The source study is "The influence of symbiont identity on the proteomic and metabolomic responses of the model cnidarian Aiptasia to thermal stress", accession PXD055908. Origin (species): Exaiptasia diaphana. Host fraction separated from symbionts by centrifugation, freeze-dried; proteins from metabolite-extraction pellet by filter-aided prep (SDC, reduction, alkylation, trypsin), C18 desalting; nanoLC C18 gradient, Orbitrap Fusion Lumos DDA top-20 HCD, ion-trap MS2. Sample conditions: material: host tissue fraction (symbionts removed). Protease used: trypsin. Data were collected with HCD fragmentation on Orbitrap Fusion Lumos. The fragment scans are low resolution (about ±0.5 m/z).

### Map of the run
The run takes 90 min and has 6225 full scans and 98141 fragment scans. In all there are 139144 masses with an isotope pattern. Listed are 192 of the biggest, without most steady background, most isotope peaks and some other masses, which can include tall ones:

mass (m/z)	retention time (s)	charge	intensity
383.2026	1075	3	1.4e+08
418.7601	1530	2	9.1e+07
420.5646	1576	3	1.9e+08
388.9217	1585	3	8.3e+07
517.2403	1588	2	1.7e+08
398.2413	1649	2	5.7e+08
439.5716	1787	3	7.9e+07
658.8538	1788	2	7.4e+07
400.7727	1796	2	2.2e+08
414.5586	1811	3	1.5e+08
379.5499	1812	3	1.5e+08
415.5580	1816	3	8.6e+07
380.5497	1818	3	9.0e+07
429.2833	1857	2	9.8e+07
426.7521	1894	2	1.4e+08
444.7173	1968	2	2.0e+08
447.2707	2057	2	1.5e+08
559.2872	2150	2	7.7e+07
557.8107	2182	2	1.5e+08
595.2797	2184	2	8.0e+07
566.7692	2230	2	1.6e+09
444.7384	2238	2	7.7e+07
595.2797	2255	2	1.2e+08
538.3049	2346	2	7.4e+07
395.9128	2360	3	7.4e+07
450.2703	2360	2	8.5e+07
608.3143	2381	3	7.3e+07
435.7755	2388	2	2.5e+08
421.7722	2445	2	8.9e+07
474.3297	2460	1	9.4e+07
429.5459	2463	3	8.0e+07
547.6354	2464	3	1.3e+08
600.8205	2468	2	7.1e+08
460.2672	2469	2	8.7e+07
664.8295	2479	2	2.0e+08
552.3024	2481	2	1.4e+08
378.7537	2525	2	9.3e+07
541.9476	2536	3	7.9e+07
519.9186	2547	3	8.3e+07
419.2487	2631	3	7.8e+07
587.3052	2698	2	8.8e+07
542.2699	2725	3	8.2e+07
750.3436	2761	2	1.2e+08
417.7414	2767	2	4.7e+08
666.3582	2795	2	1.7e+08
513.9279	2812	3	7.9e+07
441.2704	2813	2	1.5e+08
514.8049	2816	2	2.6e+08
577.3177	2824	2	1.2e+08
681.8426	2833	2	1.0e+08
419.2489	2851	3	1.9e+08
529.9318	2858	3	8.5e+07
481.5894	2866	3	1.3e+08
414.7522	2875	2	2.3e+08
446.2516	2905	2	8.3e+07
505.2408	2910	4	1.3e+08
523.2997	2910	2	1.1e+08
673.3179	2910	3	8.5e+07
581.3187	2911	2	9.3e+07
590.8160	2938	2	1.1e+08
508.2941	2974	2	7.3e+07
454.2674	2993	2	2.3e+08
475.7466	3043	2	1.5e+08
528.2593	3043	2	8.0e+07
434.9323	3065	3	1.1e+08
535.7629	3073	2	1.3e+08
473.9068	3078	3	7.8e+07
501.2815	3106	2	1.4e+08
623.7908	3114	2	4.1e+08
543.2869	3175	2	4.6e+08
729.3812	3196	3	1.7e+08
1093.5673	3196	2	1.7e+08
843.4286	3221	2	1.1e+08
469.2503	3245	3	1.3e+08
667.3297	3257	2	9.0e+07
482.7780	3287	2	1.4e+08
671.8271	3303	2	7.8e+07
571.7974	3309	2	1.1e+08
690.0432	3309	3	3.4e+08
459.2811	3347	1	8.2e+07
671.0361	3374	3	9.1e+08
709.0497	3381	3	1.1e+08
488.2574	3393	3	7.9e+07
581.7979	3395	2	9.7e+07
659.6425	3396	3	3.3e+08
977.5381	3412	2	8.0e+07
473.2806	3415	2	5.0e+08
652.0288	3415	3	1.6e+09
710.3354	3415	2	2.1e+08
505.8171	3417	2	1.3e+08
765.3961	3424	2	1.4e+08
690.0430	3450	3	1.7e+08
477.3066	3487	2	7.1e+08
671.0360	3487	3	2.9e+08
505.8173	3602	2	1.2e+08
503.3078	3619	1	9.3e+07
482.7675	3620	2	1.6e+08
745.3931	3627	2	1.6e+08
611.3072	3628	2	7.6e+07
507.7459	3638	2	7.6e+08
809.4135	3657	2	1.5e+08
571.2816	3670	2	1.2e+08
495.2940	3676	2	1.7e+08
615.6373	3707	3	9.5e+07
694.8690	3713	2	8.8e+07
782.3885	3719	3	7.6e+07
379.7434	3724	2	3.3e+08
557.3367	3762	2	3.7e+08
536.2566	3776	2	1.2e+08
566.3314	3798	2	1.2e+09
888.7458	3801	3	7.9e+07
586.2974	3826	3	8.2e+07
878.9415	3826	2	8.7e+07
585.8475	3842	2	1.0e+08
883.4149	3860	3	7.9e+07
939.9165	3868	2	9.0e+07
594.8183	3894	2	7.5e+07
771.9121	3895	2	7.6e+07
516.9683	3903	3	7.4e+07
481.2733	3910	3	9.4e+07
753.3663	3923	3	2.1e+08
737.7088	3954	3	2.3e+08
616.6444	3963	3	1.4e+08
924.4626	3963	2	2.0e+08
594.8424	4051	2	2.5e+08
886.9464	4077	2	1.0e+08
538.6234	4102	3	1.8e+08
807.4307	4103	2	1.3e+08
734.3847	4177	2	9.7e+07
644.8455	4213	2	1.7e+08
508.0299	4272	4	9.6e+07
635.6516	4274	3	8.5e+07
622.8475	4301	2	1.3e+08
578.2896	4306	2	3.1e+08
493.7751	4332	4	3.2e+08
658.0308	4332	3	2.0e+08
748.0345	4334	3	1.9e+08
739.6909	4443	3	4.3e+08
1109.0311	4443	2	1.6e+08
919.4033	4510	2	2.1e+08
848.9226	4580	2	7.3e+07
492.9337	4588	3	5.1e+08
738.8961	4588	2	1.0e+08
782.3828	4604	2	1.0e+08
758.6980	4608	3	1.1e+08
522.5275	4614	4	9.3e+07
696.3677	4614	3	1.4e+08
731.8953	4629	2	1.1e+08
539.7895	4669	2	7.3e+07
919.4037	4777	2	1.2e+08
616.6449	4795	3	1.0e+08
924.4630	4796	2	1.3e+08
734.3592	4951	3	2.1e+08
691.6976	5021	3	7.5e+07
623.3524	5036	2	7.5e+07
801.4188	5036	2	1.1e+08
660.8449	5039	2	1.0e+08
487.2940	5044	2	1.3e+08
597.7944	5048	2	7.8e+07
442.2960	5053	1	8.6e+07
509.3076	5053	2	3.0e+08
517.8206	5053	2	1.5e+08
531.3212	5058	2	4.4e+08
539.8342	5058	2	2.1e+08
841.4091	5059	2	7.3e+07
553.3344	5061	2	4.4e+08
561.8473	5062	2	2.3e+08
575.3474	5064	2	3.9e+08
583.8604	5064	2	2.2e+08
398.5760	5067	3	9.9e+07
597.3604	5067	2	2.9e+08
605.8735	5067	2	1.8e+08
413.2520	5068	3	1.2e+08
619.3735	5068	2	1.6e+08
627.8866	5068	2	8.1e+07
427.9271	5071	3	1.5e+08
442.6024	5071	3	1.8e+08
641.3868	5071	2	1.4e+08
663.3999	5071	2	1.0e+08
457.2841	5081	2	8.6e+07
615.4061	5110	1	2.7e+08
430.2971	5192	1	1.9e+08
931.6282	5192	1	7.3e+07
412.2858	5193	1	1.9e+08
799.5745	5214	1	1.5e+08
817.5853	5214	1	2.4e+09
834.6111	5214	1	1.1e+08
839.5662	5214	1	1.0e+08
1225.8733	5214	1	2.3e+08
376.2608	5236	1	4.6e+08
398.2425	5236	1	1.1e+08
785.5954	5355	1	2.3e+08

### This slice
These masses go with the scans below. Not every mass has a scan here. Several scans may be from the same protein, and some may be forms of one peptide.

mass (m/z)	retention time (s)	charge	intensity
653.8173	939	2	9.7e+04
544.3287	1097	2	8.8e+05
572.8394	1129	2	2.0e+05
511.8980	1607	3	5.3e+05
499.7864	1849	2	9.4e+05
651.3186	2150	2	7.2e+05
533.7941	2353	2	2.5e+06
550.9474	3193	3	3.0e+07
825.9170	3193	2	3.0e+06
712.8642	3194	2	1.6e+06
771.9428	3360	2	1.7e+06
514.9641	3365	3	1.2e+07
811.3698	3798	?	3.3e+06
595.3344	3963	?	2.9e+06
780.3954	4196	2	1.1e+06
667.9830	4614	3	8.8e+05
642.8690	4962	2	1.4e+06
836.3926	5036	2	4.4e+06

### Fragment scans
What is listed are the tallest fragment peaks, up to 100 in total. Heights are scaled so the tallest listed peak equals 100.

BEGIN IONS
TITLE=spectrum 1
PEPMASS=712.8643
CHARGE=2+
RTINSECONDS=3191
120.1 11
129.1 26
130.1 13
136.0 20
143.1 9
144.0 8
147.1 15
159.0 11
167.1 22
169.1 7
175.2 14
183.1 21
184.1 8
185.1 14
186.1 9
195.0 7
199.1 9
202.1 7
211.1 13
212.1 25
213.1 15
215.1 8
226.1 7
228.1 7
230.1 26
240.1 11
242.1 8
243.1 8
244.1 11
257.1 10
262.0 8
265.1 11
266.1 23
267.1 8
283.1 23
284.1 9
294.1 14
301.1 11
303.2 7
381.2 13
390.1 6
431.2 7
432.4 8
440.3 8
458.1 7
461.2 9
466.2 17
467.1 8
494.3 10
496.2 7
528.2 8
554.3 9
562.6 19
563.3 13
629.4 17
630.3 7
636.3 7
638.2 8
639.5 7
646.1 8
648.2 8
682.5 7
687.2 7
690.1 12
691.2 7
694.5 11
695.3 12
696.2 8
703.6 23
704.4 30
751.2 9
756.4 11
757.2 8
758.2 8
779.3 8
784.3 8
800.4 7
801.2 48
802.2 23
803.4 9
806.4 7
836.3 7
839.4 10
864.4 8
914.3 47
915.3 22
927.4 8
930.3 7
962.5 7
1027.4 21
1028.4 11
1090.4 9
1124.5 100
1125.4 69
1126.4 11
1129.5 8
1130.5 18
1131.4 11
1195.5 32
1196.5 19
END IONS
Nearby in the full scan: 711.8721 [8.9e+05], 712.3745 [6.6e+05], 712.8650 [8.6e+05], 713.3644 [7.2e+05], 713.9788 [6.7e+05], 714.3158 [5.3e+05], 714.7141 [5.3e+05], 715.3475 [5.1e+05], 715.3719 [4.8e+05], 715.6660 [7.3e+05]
Best match: QTAPLID(cam)YYQR
Confidence in the match: fairly confident, 90%
From: Adenylate kinase (A0A913Y9L5)
Ions assigned:
  1124.5 y_8
  1125.4 y_8 isotope
  801.2 y_5
  914.3 y_6
  1195.5 y_9
  230.1 b_2
  212.1 b_2-H2O
  283.1 b_3-H2O
  802.2 y_5 isotope
  915.3 y_6 isotope
  1027.4 y_7
  136.0 imm(Y)
  1196.5 y_9 isotope
  466.2 y_3
  175.2 y_1
  381.2 b_4-NH3
  301.1 b_3
  1028.4 y_7 isotope
  779.3 b_7-NH3
  784.3 y_5-NH3
  202.1 a_2
  303.2 y_2

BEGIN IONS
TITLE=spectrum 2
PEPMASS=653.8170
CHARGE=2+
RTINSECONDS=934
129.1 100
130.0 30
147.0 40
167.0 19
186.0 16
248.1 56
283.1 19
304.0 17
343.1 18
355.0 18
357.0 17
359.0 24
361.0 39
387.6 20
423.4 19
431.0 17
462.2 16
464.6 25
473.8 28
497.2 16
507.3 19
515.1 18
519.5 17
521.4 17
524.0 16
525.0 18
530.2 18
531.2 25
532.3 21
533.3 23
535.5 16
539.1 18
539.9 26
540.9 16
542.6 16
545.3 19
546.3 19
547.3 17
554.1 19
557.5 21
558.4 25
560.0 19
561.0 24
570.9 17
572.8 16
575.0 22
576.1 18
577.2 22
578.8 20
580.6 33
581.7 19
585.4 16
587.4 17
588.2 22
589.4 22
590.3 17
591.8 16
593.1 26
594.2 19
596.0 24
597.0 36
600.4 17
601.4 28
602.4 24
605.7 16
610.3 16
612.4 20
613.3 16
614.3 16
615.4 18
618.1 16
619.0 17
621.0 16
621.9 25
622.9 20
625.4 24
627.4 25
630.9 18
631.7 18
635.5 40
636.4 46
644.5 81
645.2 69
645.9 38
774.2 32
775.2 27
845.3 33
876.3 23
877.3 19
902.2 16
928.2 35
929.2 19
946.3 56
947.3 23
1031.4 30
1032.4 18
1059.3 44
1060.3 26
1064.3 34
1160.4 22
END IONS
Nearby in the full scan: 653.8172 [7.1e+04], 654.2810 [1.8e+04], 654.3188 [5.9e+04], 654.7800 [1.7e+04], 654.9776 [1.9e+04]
Best match: unidentified

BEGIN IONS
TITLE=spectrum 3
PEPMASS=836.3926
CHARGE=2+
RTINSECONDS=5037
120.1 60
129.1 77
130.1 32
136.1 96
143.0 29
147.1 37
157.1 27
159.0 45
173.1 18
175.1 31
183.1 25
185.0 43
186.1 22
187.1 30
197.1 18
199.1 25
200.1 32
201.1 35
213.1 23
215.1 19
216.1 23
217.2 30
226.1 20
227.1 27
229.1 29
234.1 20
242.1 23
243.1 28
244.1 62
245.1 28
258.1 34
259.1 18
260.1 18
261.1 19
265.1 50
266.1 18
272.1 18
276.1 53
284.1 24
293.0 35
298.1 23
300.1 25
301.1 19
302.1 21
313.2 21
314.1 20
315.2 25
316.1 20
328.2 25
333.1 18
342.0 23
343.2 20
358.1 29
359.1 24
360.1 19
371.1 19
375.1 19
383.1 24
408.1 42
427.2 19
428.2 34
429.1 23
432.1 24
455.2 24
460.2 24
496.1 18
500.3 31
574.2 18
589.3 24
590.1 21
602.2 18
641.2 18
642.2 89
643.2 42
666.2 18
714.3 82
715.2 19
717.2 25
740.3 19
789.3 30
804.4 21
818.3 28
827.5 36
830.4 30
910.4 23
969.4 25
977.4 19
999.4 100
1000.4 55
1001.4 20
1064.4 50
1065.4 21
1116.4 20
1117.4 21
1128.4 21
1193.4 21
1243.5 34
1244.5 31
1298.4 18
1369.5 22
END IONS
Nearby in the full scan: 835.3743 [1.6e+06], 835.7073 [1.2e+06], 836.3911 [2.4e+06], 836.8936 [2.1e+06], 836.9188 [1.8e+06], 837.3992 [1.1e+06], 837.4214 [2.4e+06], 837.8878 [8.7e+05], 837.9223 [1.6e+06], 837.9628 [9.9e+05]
Best match: YEDAESFLQEALEK
Confidence in the match: confident, 99%
From: Coatomer subunit epsilon (A0A913X3R3)
Ions assigned:
  129.1 y_1-H2O
  120.1 imm(F)
  276.1 y_2
  265.1 a_2
  1064.4 y_9
  408.1 b_3
  147.1 y_1
  827.5 precursor-H2O^2
  293.0 b_2
  830.4 y_7
  717.2 y_6
  460.2 y_4
  589.3 y_5
  1193.4 y_10
  977.4 y_8

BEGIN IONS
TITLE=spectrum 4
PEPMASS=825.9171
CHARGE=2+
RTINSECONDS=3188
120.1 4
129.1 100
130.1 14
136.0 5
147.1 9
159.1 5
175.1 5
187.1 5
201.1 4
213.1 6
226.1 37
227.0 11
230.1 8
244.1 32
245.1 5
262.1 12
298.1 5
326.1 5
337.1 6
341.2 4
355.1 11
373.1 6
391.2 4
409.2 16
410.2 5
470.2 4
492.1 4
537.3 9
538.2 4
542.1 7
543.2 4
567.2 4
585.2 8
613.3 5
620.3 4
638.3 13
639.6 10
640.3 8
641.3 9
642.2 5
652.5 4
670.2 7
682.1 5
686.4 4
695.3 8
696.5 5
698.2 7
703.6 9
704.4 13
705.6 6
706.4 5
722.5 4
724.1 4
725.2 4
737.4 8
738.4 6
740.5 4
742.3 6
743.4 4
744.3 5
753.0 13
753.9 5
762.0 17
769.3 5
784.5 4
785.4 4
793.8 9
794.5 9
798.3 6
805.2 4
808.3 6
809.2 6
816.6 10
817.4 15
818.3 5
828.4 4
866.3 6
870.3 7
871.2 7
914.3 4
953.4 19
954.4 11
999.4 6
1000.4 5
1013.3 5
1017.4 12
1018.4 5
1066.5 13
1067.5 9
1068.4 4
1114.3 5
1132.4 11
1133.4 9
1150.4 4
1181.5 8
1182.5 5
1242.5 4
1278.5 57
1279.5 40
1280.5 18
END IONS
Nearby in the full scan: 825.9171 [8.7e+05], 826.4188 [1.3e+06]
Best match: (ac)-SDKPDISEVTKFDK
Confidence in the match: confident, 99%
From: TFIIS N-terminal domain-containing protein (A0A913XQG6)
Ions assigned:
  129.1 y_1-H2O
  1278.5 y_11
  1279.5 y_11 isotope
  244.1 y_2-H2O
  953.4 y_8
  409.2 y_3
  638.3 y_5
  1066.5 y_9
  704.4 y_12^2
  262.1 y_2
  355.1 b_3-H2O
  954.4 y_8 isotope
  537.3 y_4
  1067.5 y_9 isotope
  147.1 y_1
  585.2 b_5
  737.4 y_6
  698.2 b_6
  670.2 a_6
  373.1 b_3
  1013.3 b_9
  410.2 y_3 isotope
  120.1 imm(F)
  914.3 b_8
  470.2 b_4
  785.4 b_7
  391.2 y_3-H2O
  538.2 y_4 isotope
  620.3 y_5-H2O
  567.2 b_5-H2O

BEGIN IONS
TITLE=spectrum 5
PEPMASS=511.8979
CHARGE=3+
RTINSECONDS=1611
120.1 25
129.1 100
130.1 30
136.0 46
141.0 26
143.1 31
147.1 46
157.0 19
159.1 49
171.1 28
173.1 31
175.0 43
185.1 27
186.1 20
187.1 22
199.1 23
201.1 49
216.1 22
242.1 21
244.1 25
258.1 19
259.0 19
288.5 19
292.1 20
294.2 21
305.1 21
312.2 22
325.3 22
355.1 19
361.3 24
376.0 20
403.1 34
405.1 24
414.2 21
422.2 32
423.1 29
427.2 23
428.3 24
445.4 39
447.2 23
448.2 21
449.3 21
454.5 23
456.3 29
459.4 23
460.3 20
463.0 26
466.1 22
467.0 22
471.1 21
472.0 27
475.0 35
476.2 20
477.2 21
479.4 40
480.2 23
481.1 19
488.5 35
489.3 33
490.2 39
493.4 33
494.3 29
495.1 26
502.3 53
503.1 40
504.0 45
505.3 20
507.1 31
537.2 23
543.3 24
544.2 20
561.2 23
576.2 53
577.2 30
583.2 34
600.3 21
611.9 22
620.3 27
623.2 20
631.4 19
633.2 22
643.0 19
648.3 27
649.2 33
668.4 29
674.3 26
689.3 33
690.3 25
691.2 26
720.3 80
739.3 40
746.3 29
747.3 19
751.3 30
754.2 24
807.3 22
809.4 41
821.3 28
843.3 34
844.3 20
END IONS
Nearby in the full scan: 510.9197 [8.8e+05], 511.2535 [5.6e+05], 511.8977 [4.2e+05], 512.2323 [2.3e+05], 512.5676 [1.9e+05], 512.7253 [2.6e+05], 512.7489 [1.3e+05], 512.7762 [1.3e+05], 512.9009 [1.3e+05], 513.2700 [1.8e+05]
Best match: ADM(ox)ENNPGLTYHR
Confidence in the match: confident, 99%
From: Gamma-glutamyltransferase (A0A913X4Z9)
Ions assigned:
  576.2 y_4
  159.1 a_2
  136.0 imm(Y)
  175.0 y_1
  479.4 y_8^2
  475.0 y_3
  843.3 y_7
  689.3 y_5
  422.2 y_7^2
  746.3 y_6
  463.0 b_4
  691.2 b_6
  674.3 y_11^2
  312.2 y_2
  611.9 b_11^2
  844.3 y_7 isotope
  157.0 y_1-H2O or y_2^2

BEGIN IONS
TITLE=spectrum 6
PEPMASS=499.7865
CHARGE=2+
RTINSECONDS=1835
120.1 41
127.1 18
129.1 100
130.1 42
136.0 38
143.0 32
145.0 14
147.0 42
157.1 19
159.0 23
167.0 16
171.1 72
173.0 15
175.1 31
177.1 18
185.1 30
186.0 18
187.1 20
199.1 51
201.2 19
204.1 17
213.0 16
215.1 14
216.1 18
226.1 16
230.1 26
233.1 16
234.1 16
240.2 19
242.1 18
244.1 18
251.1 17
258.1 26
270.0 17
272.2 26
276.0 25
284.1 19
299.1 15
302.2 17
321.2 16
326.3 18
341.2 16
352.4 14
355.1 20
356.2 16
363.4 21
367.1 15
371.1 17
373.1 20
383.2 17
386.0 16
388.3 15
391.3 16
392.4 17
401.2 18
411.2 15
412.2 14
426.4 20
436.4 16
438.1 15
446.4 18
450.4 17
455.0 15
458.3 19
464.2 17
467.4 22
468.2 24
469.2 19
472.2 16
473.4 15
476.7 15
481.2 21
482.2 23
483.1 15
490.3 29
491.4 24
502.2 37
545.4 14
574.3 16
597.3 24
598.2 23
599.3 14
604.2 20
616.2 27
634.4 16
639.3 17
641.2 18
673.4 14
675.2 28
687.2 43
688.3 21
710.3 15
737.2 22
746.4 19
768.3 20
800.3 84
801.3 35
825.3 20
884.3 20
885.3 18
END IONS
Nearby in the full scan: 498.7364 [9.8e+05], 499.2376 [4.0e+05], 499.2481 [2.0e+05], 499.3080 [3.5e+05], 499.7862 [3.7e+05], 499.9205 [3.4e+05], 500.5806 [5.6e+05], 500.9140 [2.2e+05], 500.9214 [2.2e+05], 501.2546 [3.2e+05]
Best match: VVIANPETR
Confidence in the match: confident, 99%
From: DMAP1-binding domain-containing protein (A0A913X4A3)
Ions assigned:
  800.3 y_7
  171.1 a_2
  199.1 b_2
  687.2 y_6
  502.2 y_4
  801.3 y_7 isotope
  175.1 y_1
  616.2 y_5
  276.0 y_2
  688.3 y_6 isotope
  157.1 y_1-H2O
  284.1 a_3
  383.2 b_4

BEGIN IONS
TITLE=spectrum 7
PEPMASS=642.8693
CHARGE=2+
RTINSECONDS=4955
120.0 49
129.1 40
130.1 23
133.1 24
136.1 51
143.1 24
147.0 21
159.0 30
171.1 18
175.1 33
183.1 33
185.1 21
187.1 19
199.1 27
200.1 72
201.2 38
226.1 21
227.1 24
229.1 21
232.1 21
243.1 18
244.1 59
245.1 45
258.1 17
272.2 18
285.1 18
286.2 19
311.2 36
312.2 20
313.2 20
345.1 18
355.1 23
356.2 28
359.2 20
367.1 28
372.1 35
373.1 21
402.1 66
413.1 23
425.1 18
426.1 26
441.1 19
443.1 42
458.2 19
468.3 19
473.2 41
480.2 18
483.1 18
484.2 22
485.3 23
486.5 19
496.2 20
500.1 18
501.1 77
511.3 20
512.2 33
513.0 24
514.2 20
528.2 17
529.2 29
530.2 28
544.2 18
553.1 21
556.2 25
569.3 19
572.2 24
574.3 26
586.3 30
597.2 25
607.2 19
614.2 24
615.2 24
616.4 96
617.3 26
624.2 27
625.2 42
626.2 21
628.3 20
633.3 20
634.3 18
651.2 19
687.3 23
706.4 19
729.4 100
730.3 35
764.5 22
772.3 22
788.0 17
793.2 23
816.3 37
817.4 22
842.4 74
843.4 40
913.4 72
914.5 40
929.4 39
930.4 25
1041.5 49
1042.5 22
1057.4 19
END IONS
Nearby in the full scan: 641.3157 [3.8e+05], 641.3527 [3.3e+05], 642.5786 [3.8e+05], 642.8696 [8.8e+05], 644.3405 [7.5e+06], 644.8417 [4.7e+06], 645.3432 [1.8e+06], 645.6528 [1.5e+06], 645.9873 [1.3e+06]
Best match: DQQALISALIGR
Confidence in the match: confident, 99%
From: Reverse transcriptase domain-containing protein (A0A913Y316)
Ions assigned:
  729.4 y_7
  616.4 y_6
  842.4 y_8
  913.4 y_9
  244.1 b_2
  1041.5 y_10
  443.1 b_4
  843.4 y_8 isotope
  914.5 y_9 isotope
  730.3 y_7 isotope
  372.1 b_3
  175.1 y_1
  529.2 y_5
  426.1 b_4-NH3
  617.3 y_6 isotope
  556.2 b_5
  227.1 b_2-NH3
  355.1 b_3-NH3
  1042.5 y_10 isotope
  226.1 b_2-H2O
  232.1 y_2
  511.3 y_5-H2O
  651.2 b_6-H2O
  458.2 y_4
  425.1 b_4-H2O
  345.1 y_3
  528.2 a_5

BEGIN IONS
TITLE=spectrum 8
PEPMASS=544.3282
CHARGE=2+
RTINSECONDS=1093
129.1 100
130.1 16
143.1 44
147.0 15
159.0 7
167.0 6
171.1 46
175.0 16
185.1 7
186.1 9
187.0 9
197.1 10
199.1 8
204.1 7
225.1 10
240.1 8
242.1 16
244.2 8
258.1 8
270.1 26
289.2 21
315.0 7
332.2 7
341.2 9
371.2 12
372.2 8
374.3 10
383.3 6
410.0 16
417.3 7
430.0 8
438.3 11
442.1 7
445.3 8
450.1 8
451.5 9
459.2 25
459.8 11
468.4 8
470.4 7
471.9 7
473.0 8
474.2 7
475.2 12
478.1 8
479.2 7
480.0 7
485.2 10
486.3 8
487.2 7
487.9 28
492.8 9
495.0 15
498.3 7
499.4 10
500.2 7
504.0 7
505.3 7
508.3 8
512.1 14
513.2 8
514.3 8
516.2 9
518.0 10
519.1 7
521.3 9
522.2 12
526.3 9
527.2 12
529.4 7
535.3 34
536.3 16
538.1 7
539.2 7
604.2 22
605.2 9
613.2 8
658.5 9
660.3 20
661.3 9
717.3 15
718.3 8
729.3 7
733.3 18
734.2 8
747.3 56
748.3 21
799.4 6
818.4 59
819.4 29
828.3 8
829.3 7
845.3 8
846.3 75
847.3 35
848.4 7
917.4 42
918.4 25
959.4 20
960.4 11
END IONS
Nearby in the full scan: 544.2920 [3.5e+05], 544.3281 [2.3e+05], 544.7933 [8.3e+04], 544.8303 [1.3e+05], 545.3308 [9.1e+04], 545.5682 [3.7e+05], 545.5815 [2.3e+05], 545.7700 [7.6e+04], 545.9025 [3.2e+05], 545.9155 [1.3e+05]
Best match: AVVASGSALGKK
Confidence in the match: confident, 99%
From: Adenylate kinase (A0A913Y9L5)
Ions assigned:
  129.1 y_1-H2O
  818.4 y_9
  747.3 y_8
  171.1 b_2
  143.1 a_2
  917.4 y_10
  535.3 precursor-H2O^2
  819.4 y_9 isotope
  270.1 b_3
  459.2 y_10^2
  918.4 y_10 isotope
  748.3 y_8 isotope
  660.3 y_7
  242.1 a_3
  147.0 y_1
  374.3 y_8^2
  485.2 b_6
  661.3 y_7 isotope
  516.2 y_5
  341.2 b_4
  258.1 y_2-NH3
  445.3 y_4
  498.3 y_5-H2O
  332.2 y_3
  315.0 y_3-NH3
  729.3 y_8-H2O

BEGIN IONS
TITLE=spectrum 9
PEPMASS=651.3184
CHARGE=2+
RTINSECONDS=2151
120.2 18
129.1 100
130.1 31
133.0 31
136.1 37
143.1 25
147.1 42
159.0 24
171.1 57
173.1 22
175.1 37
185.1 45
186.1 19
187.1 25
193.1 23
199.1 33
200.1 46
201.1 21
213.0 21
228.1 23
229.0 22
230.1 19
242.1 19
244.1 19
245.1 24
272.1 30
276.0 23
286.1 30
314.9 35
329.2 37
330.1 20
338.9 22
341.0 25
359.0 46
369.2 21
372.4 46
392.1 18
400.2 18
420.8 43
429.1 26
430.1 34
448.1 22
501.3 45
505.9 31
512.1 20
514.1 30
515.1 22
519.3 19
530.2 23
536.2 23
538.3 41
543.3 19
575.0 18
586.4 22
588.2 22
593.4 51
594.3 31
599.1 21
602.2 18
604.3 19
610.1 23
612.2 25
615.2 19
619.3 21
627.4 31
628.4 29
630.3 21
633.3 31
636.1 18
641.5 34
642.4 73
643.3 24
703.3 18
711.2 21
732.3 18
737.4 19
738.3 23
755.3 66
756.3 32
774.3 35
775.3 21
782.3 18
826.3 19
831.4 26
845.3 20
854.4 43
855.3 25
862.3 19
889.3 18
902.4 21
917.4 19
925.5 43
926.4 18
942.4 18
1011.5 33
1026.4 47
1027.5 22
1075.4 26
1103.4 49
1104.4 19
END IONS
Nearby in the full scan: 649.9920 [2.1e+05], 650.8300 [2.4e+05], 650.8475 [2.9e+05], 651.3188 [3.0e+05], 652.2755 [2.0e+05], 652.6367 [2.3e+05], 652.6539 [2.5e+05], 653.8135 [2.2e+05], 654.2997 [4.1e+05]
Best match: DC(cam)TAVQLNQPR
Confidence in the match: confident, 99%
From: E3 ubiquitin-protein ligase TRIM71-like (A0A913XNN7)
Ions assigned:
  642.4 precursor-H2O^2
  755.3 y_6
  1026.4 y_9
  359.0 b_3-H2O
  854.4 y_7
  925.5 y_8
  175.1 y_1
  430.1 b_4-H2O
  756.3 y_6 isotope
  627.4 y_5
  272.1 y_2
  514.1 y_4
  855.3 y_7 isotope
  738.3 y_6-NH3
  276.0 b_2
  448.1 b_4
  1027.5 y_9 isotope
  902.4 b_8
  400.2 y_3
  926.4 y_8 isotope

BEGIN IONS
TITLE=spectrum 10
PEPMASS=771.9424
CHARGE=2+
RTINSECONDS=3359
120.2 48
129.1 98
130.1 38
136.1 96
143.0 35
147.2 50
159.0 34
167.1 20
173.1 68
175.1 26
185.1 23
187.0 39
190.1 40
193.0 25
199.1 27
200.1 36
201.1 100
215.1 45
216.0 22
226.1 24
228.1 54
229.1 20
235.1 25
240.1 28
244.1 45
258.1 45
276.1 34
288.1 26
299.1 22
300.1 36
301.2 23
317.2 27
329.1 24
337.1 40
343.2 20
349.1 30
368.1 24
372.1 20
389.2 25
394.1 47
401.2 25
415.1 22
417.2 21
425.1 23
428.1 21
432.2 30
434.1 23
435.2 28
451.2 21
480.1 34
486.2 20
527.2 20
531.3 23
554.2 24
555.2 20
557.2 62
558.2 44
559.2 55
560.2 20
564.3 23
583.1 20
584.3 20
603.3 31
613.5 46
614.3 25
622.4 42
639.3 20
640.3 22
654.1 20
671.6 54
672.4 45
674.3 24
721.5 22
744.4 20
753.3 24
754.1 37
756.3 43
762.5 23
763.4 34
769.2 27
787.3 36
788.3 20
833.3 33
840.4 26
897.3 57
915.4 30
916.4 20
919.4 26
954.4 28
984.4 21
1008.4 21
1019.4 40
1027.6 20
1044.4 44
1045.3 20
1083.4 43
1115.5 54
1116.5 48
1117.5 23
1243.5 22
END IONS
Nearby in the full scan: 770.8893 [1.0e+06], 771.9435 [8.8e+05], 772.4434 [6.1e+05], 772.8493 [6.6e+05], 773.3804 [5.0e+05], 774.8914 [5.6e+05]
Best match: TVVQAEKLDGLLEK
Confidence in the match: confident, 99%
From: Adenylate kinase (A0A913Y9L5)
Ions assigned:
  201.1 b_2
  173.1 a_2
  559.2 y_5
  1115.5 y_10
  147.2 y_1
  394.1 y_7^2
  1044.4 y_9
  756.3 b_7
  622.4 y_11^2
  300.1 b_3
  787.3 y_7
  276.1 y_2
  915.4 y_8
  389.2 y_3
  674.3 y_6
  721.5 y_13^2
  1243.5 y_11
  984.4 b_9
  428.1 b_4
  1045.3 y_9 isotope
  560.2 y_5 isotope
  372.1 y_3-NH3
  788.3 y_7 isotope
  916.4 y_8 isotope

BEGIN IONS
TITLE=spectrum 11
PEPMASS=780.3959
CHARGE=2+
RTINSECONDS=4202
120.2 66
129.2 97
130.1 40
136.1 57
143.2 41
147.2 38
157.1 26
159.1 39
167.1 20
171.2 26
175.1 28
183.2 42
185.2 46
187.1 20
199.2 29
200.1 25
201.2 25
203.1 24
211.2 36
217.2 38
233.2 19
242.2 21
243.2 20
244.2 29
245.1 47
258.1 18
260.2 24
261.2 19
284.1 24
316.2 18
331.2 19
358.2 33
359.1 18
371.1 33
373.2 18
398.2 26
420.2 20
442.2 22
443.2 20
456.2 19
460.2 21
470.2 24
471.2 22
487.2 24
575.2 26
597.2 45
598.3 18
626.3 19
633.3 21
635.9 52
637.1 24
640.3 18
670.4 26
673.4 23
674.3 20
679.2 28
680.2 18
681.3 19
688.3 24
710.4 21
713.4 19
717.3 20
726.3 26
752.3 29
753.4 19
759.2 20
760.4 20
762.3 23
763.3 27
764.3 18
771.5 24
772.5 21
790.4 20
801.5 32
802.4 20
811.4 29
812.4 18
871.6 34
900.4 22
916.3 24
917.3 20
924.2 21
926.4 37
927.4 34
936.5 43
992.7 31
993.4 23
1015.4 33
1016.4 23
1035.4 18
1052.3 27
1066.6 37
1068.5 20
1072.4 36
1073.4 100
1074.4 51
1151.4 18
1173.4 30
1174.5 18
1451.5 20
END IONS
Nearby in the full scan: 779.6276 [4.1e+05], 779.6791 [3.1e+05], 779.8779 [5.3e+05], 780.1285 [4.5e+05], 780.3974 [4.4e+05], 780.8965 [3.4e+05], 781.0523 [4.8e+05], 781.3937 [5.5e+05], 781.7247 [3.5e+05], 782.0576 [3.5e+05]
Best match: SDSPTGDVLLDEALK
Confidence in the match: confident, 99%
From: Golgi phosphoprotein 3 (A0A913XQ06)
Ions assigned:
  635.9 y_12^2
  147.2 y_1
  1072.4 y_10
  1015.4 y_9
  801.5 y_7
  1173.4 y_11
  175.1 a_2
  575.2 y_5
  470.2 b_5-H2O
  688.3 y_6
  260.2 y_2
  771.5 precursor-H2O^2
  203.1 b_2
  1016.4 y_9 isotope
  900.4 y_8
  460.2 y_4
  802.4 y_7 isotope
  759.2 b_8
  331.2 y_3
  1174.5 y_11 isotope

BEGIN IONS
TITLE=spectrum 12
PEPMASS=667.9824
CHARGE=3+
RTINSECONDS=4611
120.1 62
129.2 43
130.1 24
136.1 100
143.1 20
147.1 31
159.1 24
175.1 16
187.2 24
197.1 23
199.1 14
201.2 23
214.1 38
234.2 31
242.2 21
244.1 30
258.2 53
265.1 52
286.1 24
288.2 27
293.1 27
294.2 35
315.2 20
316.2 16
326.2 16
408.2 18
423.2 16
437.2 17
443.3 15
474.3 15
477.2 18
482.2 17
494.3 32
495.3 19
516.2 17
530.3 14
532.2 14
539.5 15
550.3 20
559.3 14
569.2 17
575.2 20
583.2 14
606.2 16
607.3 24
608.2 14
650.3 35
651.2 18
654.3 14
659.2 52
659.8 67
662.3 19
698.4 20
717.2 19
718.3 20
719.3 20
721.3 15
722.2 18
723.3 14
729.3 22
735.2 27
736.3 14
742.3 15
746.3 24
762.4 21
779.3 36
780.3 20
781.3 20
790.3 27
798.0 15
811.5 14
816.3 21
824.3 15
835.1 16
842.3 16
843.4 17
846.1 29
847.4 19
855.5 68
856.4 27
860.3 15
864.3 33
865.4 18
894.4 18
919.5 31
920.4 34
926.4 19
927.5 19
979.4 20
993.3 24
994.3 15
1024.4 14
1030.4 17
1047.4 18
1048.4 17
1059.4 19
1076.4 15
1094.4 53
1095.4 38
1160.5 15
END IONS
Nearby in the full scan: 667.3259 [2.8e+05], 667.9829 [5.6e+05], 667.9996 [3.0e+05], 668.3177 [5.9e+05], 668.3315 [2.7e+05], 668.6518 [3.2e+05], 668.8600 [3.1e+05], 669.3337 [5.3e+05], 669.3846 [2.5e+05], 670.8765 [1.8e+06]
Relative to scan 3, the neutral mass is about 330.15 Da heavier. Shared peaks include that scan's b_2, b_3 and y_1. Shifted by that mass: that scan's y_2 to 606.2 (y_5 here), y_4 to 790.3 (y_7 here), y_5 to 919.5 (y_8 here), y_6 to 1047.4 (y_9 here), y_7 to 1160.5 (y_10 here).
Best match: YEDAESFLQEALEKDSK
Confidence in the match: confident, 99%
From: Coatomer subunit epsilon (A0A913X3R3)
Ions assigned:
  136.1 imm(Y)
  855.5 y_15^2
  120.1 imm(F)
  265.1 a_2
  129.2 y_1-H2O
  920.4 y_16^2
  919.5 y_8
  234.2 y_2
  147.1 y_1
  293.1 b_2
  790.3 y_7
  762.4 y_13^2
  719.3 y_6
  662.3 precursor-H2O^3
  1047.4 y_9
  408.2 b_3
  477.2 y_4
  606.2 y_5
  842.3 b_7
  1160.5 y_10
  824.3 b_7-H2O
  798.0 y_14^2
  654.3 y_11^2

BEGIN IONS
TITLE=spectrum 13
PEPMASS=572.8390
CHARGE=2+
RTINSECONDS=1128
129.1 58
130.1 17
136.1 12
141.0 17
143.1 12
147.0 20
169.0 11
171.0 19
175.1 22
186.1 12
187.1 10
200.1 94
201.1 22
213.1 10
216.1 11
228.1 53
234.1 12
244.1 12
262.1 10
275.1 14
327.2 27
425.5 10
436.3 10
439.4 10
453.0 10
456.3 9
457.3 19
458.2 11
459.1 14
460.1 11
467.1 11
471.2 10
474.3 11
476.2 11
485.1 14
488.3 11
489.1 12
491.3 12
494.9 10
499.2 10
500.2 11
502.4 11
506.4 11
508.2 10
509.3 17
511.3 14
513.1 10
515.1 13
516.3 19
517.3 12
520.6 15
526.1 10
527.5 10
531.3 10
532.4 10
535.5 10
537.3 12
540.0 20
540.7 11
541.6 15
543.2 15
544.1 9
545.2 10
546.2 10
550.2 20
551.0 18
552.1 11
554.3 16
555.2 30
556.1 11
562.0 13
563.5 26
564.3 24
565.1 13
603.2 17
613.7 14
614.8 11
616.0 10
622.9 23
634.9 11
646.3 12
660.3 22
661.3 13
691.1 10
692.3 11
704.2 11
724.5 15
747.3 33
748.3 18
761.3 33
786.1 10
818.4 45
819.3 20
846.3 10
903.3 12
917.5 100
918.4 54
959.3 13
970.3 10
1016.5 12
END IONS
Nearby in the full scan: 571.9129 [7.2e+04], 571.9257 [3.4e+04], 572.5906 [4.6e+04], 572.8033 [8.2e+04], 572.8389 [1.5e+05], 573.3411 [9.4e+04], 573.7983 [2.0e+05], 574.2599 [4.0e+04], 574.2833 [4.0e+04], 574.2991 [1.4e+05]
Best match: (cam)-AVVASGSALGKK
Confidence in the match: tentative, 45%
From: Adenylate kinase (A0A913Y9L5), if the peptide is right
Ions assigned:
  917.5 y_10
  200.1 a_2
  129.1 b_1 or y_1-H2O
  918.4 y_10 isotope
  228.1 b_2
  818.4 y_9
  747.3 y_8
  327.2 b_3
  660.3 y_7
  819.3 y_9 isotope
  147.0 y_1
  516.3 y_5
  748.3 y_8 isotope
  603.2 y_6
  275.1 y_2
  485.1 b_5
  1016.5 y_11
  467.1 b_5-H2O

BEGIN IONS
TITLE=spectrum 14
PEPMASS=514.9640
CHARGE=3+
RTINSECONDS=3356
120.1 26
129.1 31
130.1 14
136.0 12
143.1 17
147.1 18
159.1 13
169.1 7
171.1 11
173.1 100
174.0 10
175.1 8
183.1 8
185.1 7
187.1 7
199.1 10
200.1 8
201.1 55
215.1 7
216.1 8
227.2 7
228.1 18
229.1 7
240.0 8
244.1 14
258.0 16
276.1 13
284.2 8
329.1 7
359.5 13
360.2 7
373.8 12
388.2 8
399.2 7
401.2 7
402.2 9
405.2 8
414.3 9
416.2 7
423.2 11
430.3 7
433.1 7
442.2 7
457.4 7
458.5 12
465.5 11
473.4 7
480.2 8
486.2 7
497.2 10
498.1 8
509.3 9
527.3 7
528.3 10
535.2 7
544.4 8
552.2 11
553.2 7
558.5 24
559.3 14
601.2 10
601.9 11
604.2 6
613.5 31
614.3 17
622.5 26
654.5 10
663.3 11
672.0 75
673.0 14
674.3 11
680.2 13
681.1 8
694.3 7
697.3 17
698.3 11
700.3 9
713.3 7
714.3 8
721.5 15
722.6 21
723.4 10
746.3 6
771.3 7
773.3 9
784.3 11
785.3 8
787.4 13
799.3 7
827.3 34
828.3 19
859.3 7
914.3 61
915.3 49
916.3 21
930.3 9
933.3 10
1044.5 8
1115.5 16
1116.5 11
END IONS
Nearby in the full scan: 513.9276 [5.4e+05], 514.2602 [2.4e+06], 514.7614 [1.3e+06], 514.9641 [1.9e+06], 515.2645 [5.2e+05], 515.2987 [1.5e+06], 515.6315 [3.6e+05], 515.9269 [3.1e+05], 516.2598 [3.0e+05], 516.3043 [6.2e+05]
Same neutral mass as scan 10, at another charge and at about the same time. The peaks in common include scan 10's y_2, y_5, y_6, y_7, y_9, y_10, y_11^2 and y_13^2.
Best match: TVVQAEKLDGLLEK
Confidence in the match: confident, 99%
From: Adenylate kinase (A0A913Y9L5)
Ions assigned:
  173.1 a_2
  672.0 y_12^2
  201.1 b_2
  613.5 y_11-H2O^2
  129.1 y_1-H2O
  622.5 y_11^2
  558.5 y_10^2
  147.1 y_1
  1115.5 y_10
  721.5 y_13^2
  559.3 y_5
  787.4 y_7
  276.1 y_2
  458.5 y_8^2
  674.3 y_6
  1116.5 y_10 isotope
  509.3 precursor-H2O^3
  183.1 b_2-H2O
  1044.5 y_9

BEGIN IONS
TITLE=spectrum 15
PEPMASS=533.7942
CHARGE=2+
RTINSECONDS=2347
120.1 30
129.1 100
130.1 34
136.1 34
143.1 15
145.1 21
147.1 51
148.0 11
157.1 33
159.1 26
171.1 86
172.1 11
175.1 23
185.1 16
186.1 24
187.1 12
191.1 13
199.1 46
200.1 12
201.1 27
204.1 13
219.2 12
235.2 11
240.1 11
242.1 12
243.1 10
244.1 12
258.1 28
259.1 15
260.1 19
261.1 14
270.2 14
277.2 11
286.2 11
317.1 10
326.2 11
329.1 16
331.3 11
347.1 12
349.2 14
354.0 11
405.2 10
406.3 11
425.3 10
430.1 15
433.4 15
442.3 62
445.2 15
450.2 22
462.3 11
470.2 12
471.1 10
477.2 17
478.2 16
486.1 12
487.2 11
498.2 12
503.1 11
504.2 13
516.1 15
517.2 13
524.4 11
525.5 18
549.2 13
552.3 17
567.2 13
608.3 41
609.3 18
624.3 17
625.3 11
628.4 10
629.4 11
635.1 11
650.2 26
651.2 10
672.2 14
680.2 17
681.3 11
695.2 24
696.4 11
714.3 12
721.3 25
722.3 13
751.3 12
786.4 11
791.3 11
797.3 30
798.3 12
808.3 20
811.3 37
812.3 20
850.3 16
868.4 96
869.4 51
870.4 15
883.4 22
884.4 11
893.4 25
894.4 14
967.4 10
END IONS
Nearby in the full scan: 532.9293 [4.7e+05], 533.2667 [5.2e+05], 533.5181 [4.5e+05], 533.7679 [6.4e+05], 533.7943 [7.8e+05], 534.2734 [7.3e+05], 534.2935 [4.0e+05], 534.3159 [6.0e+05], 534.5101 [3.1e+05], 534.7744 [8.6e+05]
Best match: VVAFTVSSEK
Confidence in the match: confident, 99%
From: COMM domain-containing protein (A0A913Y3Y2)
Ions assigned:
  129.1 y_1-H2O
  868.4 y_8
  171.1 a_2
  869.4 y_8 isotope
  147.1 y_1
  199.1 b_2
  120.1 imm(F)
  797.3 y_7
  258.1 y_2-H2O
  650.2 y_6
  450.2 y_4
  270.2 b_3
  549.2 y_5
  798.3 y_7 isotope
  242.1 a_3
  791.3 b_8
  651.2 y_6 isotope
  967.4 y_9

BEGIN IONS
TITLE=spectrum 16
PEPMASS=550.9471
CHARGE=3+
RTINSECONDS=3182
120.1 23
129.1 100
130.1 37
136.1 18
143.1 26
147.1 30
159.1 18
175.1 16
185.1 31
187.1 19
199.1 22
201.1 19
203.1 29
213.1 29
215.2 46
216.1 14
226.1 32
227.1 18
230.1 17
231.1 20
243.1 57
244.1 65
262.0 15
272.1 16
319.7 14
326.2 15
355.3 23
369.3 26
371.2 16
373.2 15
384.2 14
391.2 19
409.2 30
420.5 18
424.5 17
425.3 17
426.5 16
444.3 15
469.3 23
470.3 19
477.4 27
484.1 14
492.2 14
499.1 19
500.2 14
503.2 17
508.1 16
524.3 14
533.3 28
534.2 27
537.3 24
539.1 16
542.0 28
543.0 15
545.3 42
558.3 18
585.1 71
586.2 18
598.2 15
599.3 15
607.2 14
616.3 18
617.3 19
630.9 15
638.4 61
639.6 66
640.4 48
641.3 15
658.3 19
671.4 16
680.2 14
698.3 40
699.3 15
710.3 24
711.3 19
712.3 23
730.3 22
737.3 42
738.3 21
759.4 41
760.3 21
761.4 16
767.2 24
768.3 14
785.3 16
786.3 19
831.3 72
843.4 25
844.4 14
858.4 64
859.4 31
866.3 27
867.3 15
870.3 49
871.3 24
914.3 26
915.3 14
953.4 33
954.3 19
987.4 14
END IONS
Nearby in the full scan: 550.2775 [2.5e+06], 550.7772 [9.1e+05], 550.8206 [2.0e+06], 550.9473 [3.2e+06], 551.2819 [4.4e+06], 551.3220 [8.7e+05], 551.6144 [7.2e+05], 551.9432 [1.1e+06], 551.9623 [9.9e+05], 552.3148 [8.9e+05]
The same neutral mass as scan 4, at another charge and at about the same time. The peaks in common include that scan's b_8, y_1, y_2, y_3, y_4, y_5, y_6 and y_8.
Best match: (ac)-SDKPDISEVTKFDK
Confidence in the match: confident, 99%
From: TFIIS N-terminal domain-containing protein (A0A913XQG6)
Ions assigned:
  129.1 y_1-H2O
  585.1 b_5
  639.6 y_11^2
  638.4 y_5
  545.3 precursor-H2O^3
  737.3 y_6
  698.3 b_6
  953.4 y_8
  147.1 y_1
  409.2 y_3
  866.3 y_7
  477.4 y_8^2
  914.3 b_8
  537.3 y_4
  120.1 imm(F)
  738.3 y_6 isotope
  187.1 b_3^2
  954.3 y_8 isotope
  586.2 b_5 isotope
  785.3 b_7
  262.0 y_2
  373.2 b_3
  867.3 y_7 isotope
  699.3 b_6 isotope
  915.3 b_8 isotope
  680.2 b_6-H2O

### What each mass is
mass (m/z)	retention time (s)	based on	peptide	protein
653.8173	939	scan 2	unlabelled	-
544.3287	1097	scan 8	AVVASGSALGKK	Adenylate kinase (A0A913Y9L5)
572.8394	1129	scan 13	(cam)-AVVASGSALGKK (only a guess)	Adenylate kinase (A0A913Y9L5), if the peptide is right
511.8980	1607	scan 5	ADM(ox)ENNPGLTYHR	Gamma-glutamyltransferase (A0A913X4Z9)
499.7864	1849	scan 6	VVIANPETR	DMAP1-binding domain-containing protein (A0A913X4A3)
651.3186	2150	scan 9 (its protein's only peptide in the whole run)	DC(cam)TAVQLNQPR	E3 ubiquitin-protein ligase TRIM71-like (A0A913XNN7) (rests on one peptide)
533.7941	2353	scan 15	VVAFTVSSEK	COMM domain-containing protein (A0A913Y3Y2)
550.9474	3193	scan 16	(ac)-SDKPDISEVTKFDK	TFIIS N-terminal domain-containing protein (A0A913XQG6)
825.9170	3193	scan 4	(ac)-SDKPDISEVTKFDK	TFIIS N-terminal domain-containing protein (A0A913XQG6)
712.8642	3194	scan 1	QTAPLID(cam)YYQR	Adenylate kinase (A0A913Y9L5)
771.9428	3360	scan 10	TVVQAEKLDGLLEK	Adenylate kinase (A0A913Y9L5)
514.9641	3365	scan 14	TVVQAEKLDGLLEK	Adenylate kinase (A0A913Y9L5)
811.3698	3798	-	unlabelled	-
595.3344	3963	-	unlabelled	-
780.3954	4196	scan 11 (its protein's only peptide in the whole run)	SDSPTGDVLLDEALK	Golgi phosphoprotein 3 (A0A913XQ06) (rests on one peptide)
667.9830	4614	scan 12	YEDAESFLQEALEKDSK	Coatomer subunit epsilon (A0A913X3R3)
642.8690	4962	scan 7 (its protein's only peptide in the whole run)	DQQALISALIGR	Reverse transcriptase domain-containing protein (A0A913Y316) (rests on one peptide)
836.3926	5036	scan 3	YEDAESFLQEALEK	Coatomer subunit epsilon (A0A913X3R3)

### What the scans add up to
- Scans 1, 8, 10 and 14: 3 peptides of Adenylate kinase (A0A913Y9L5). These scans cover residues 76-87, 128-141 and 217-227 of its 262 residues. Scan 13 may belong here too.
- Scans 3 and 12: 2 peptides of Coatomer subunit epsilon (A0A913X3R3). These scans cover residues 222-238 of its 297 residues.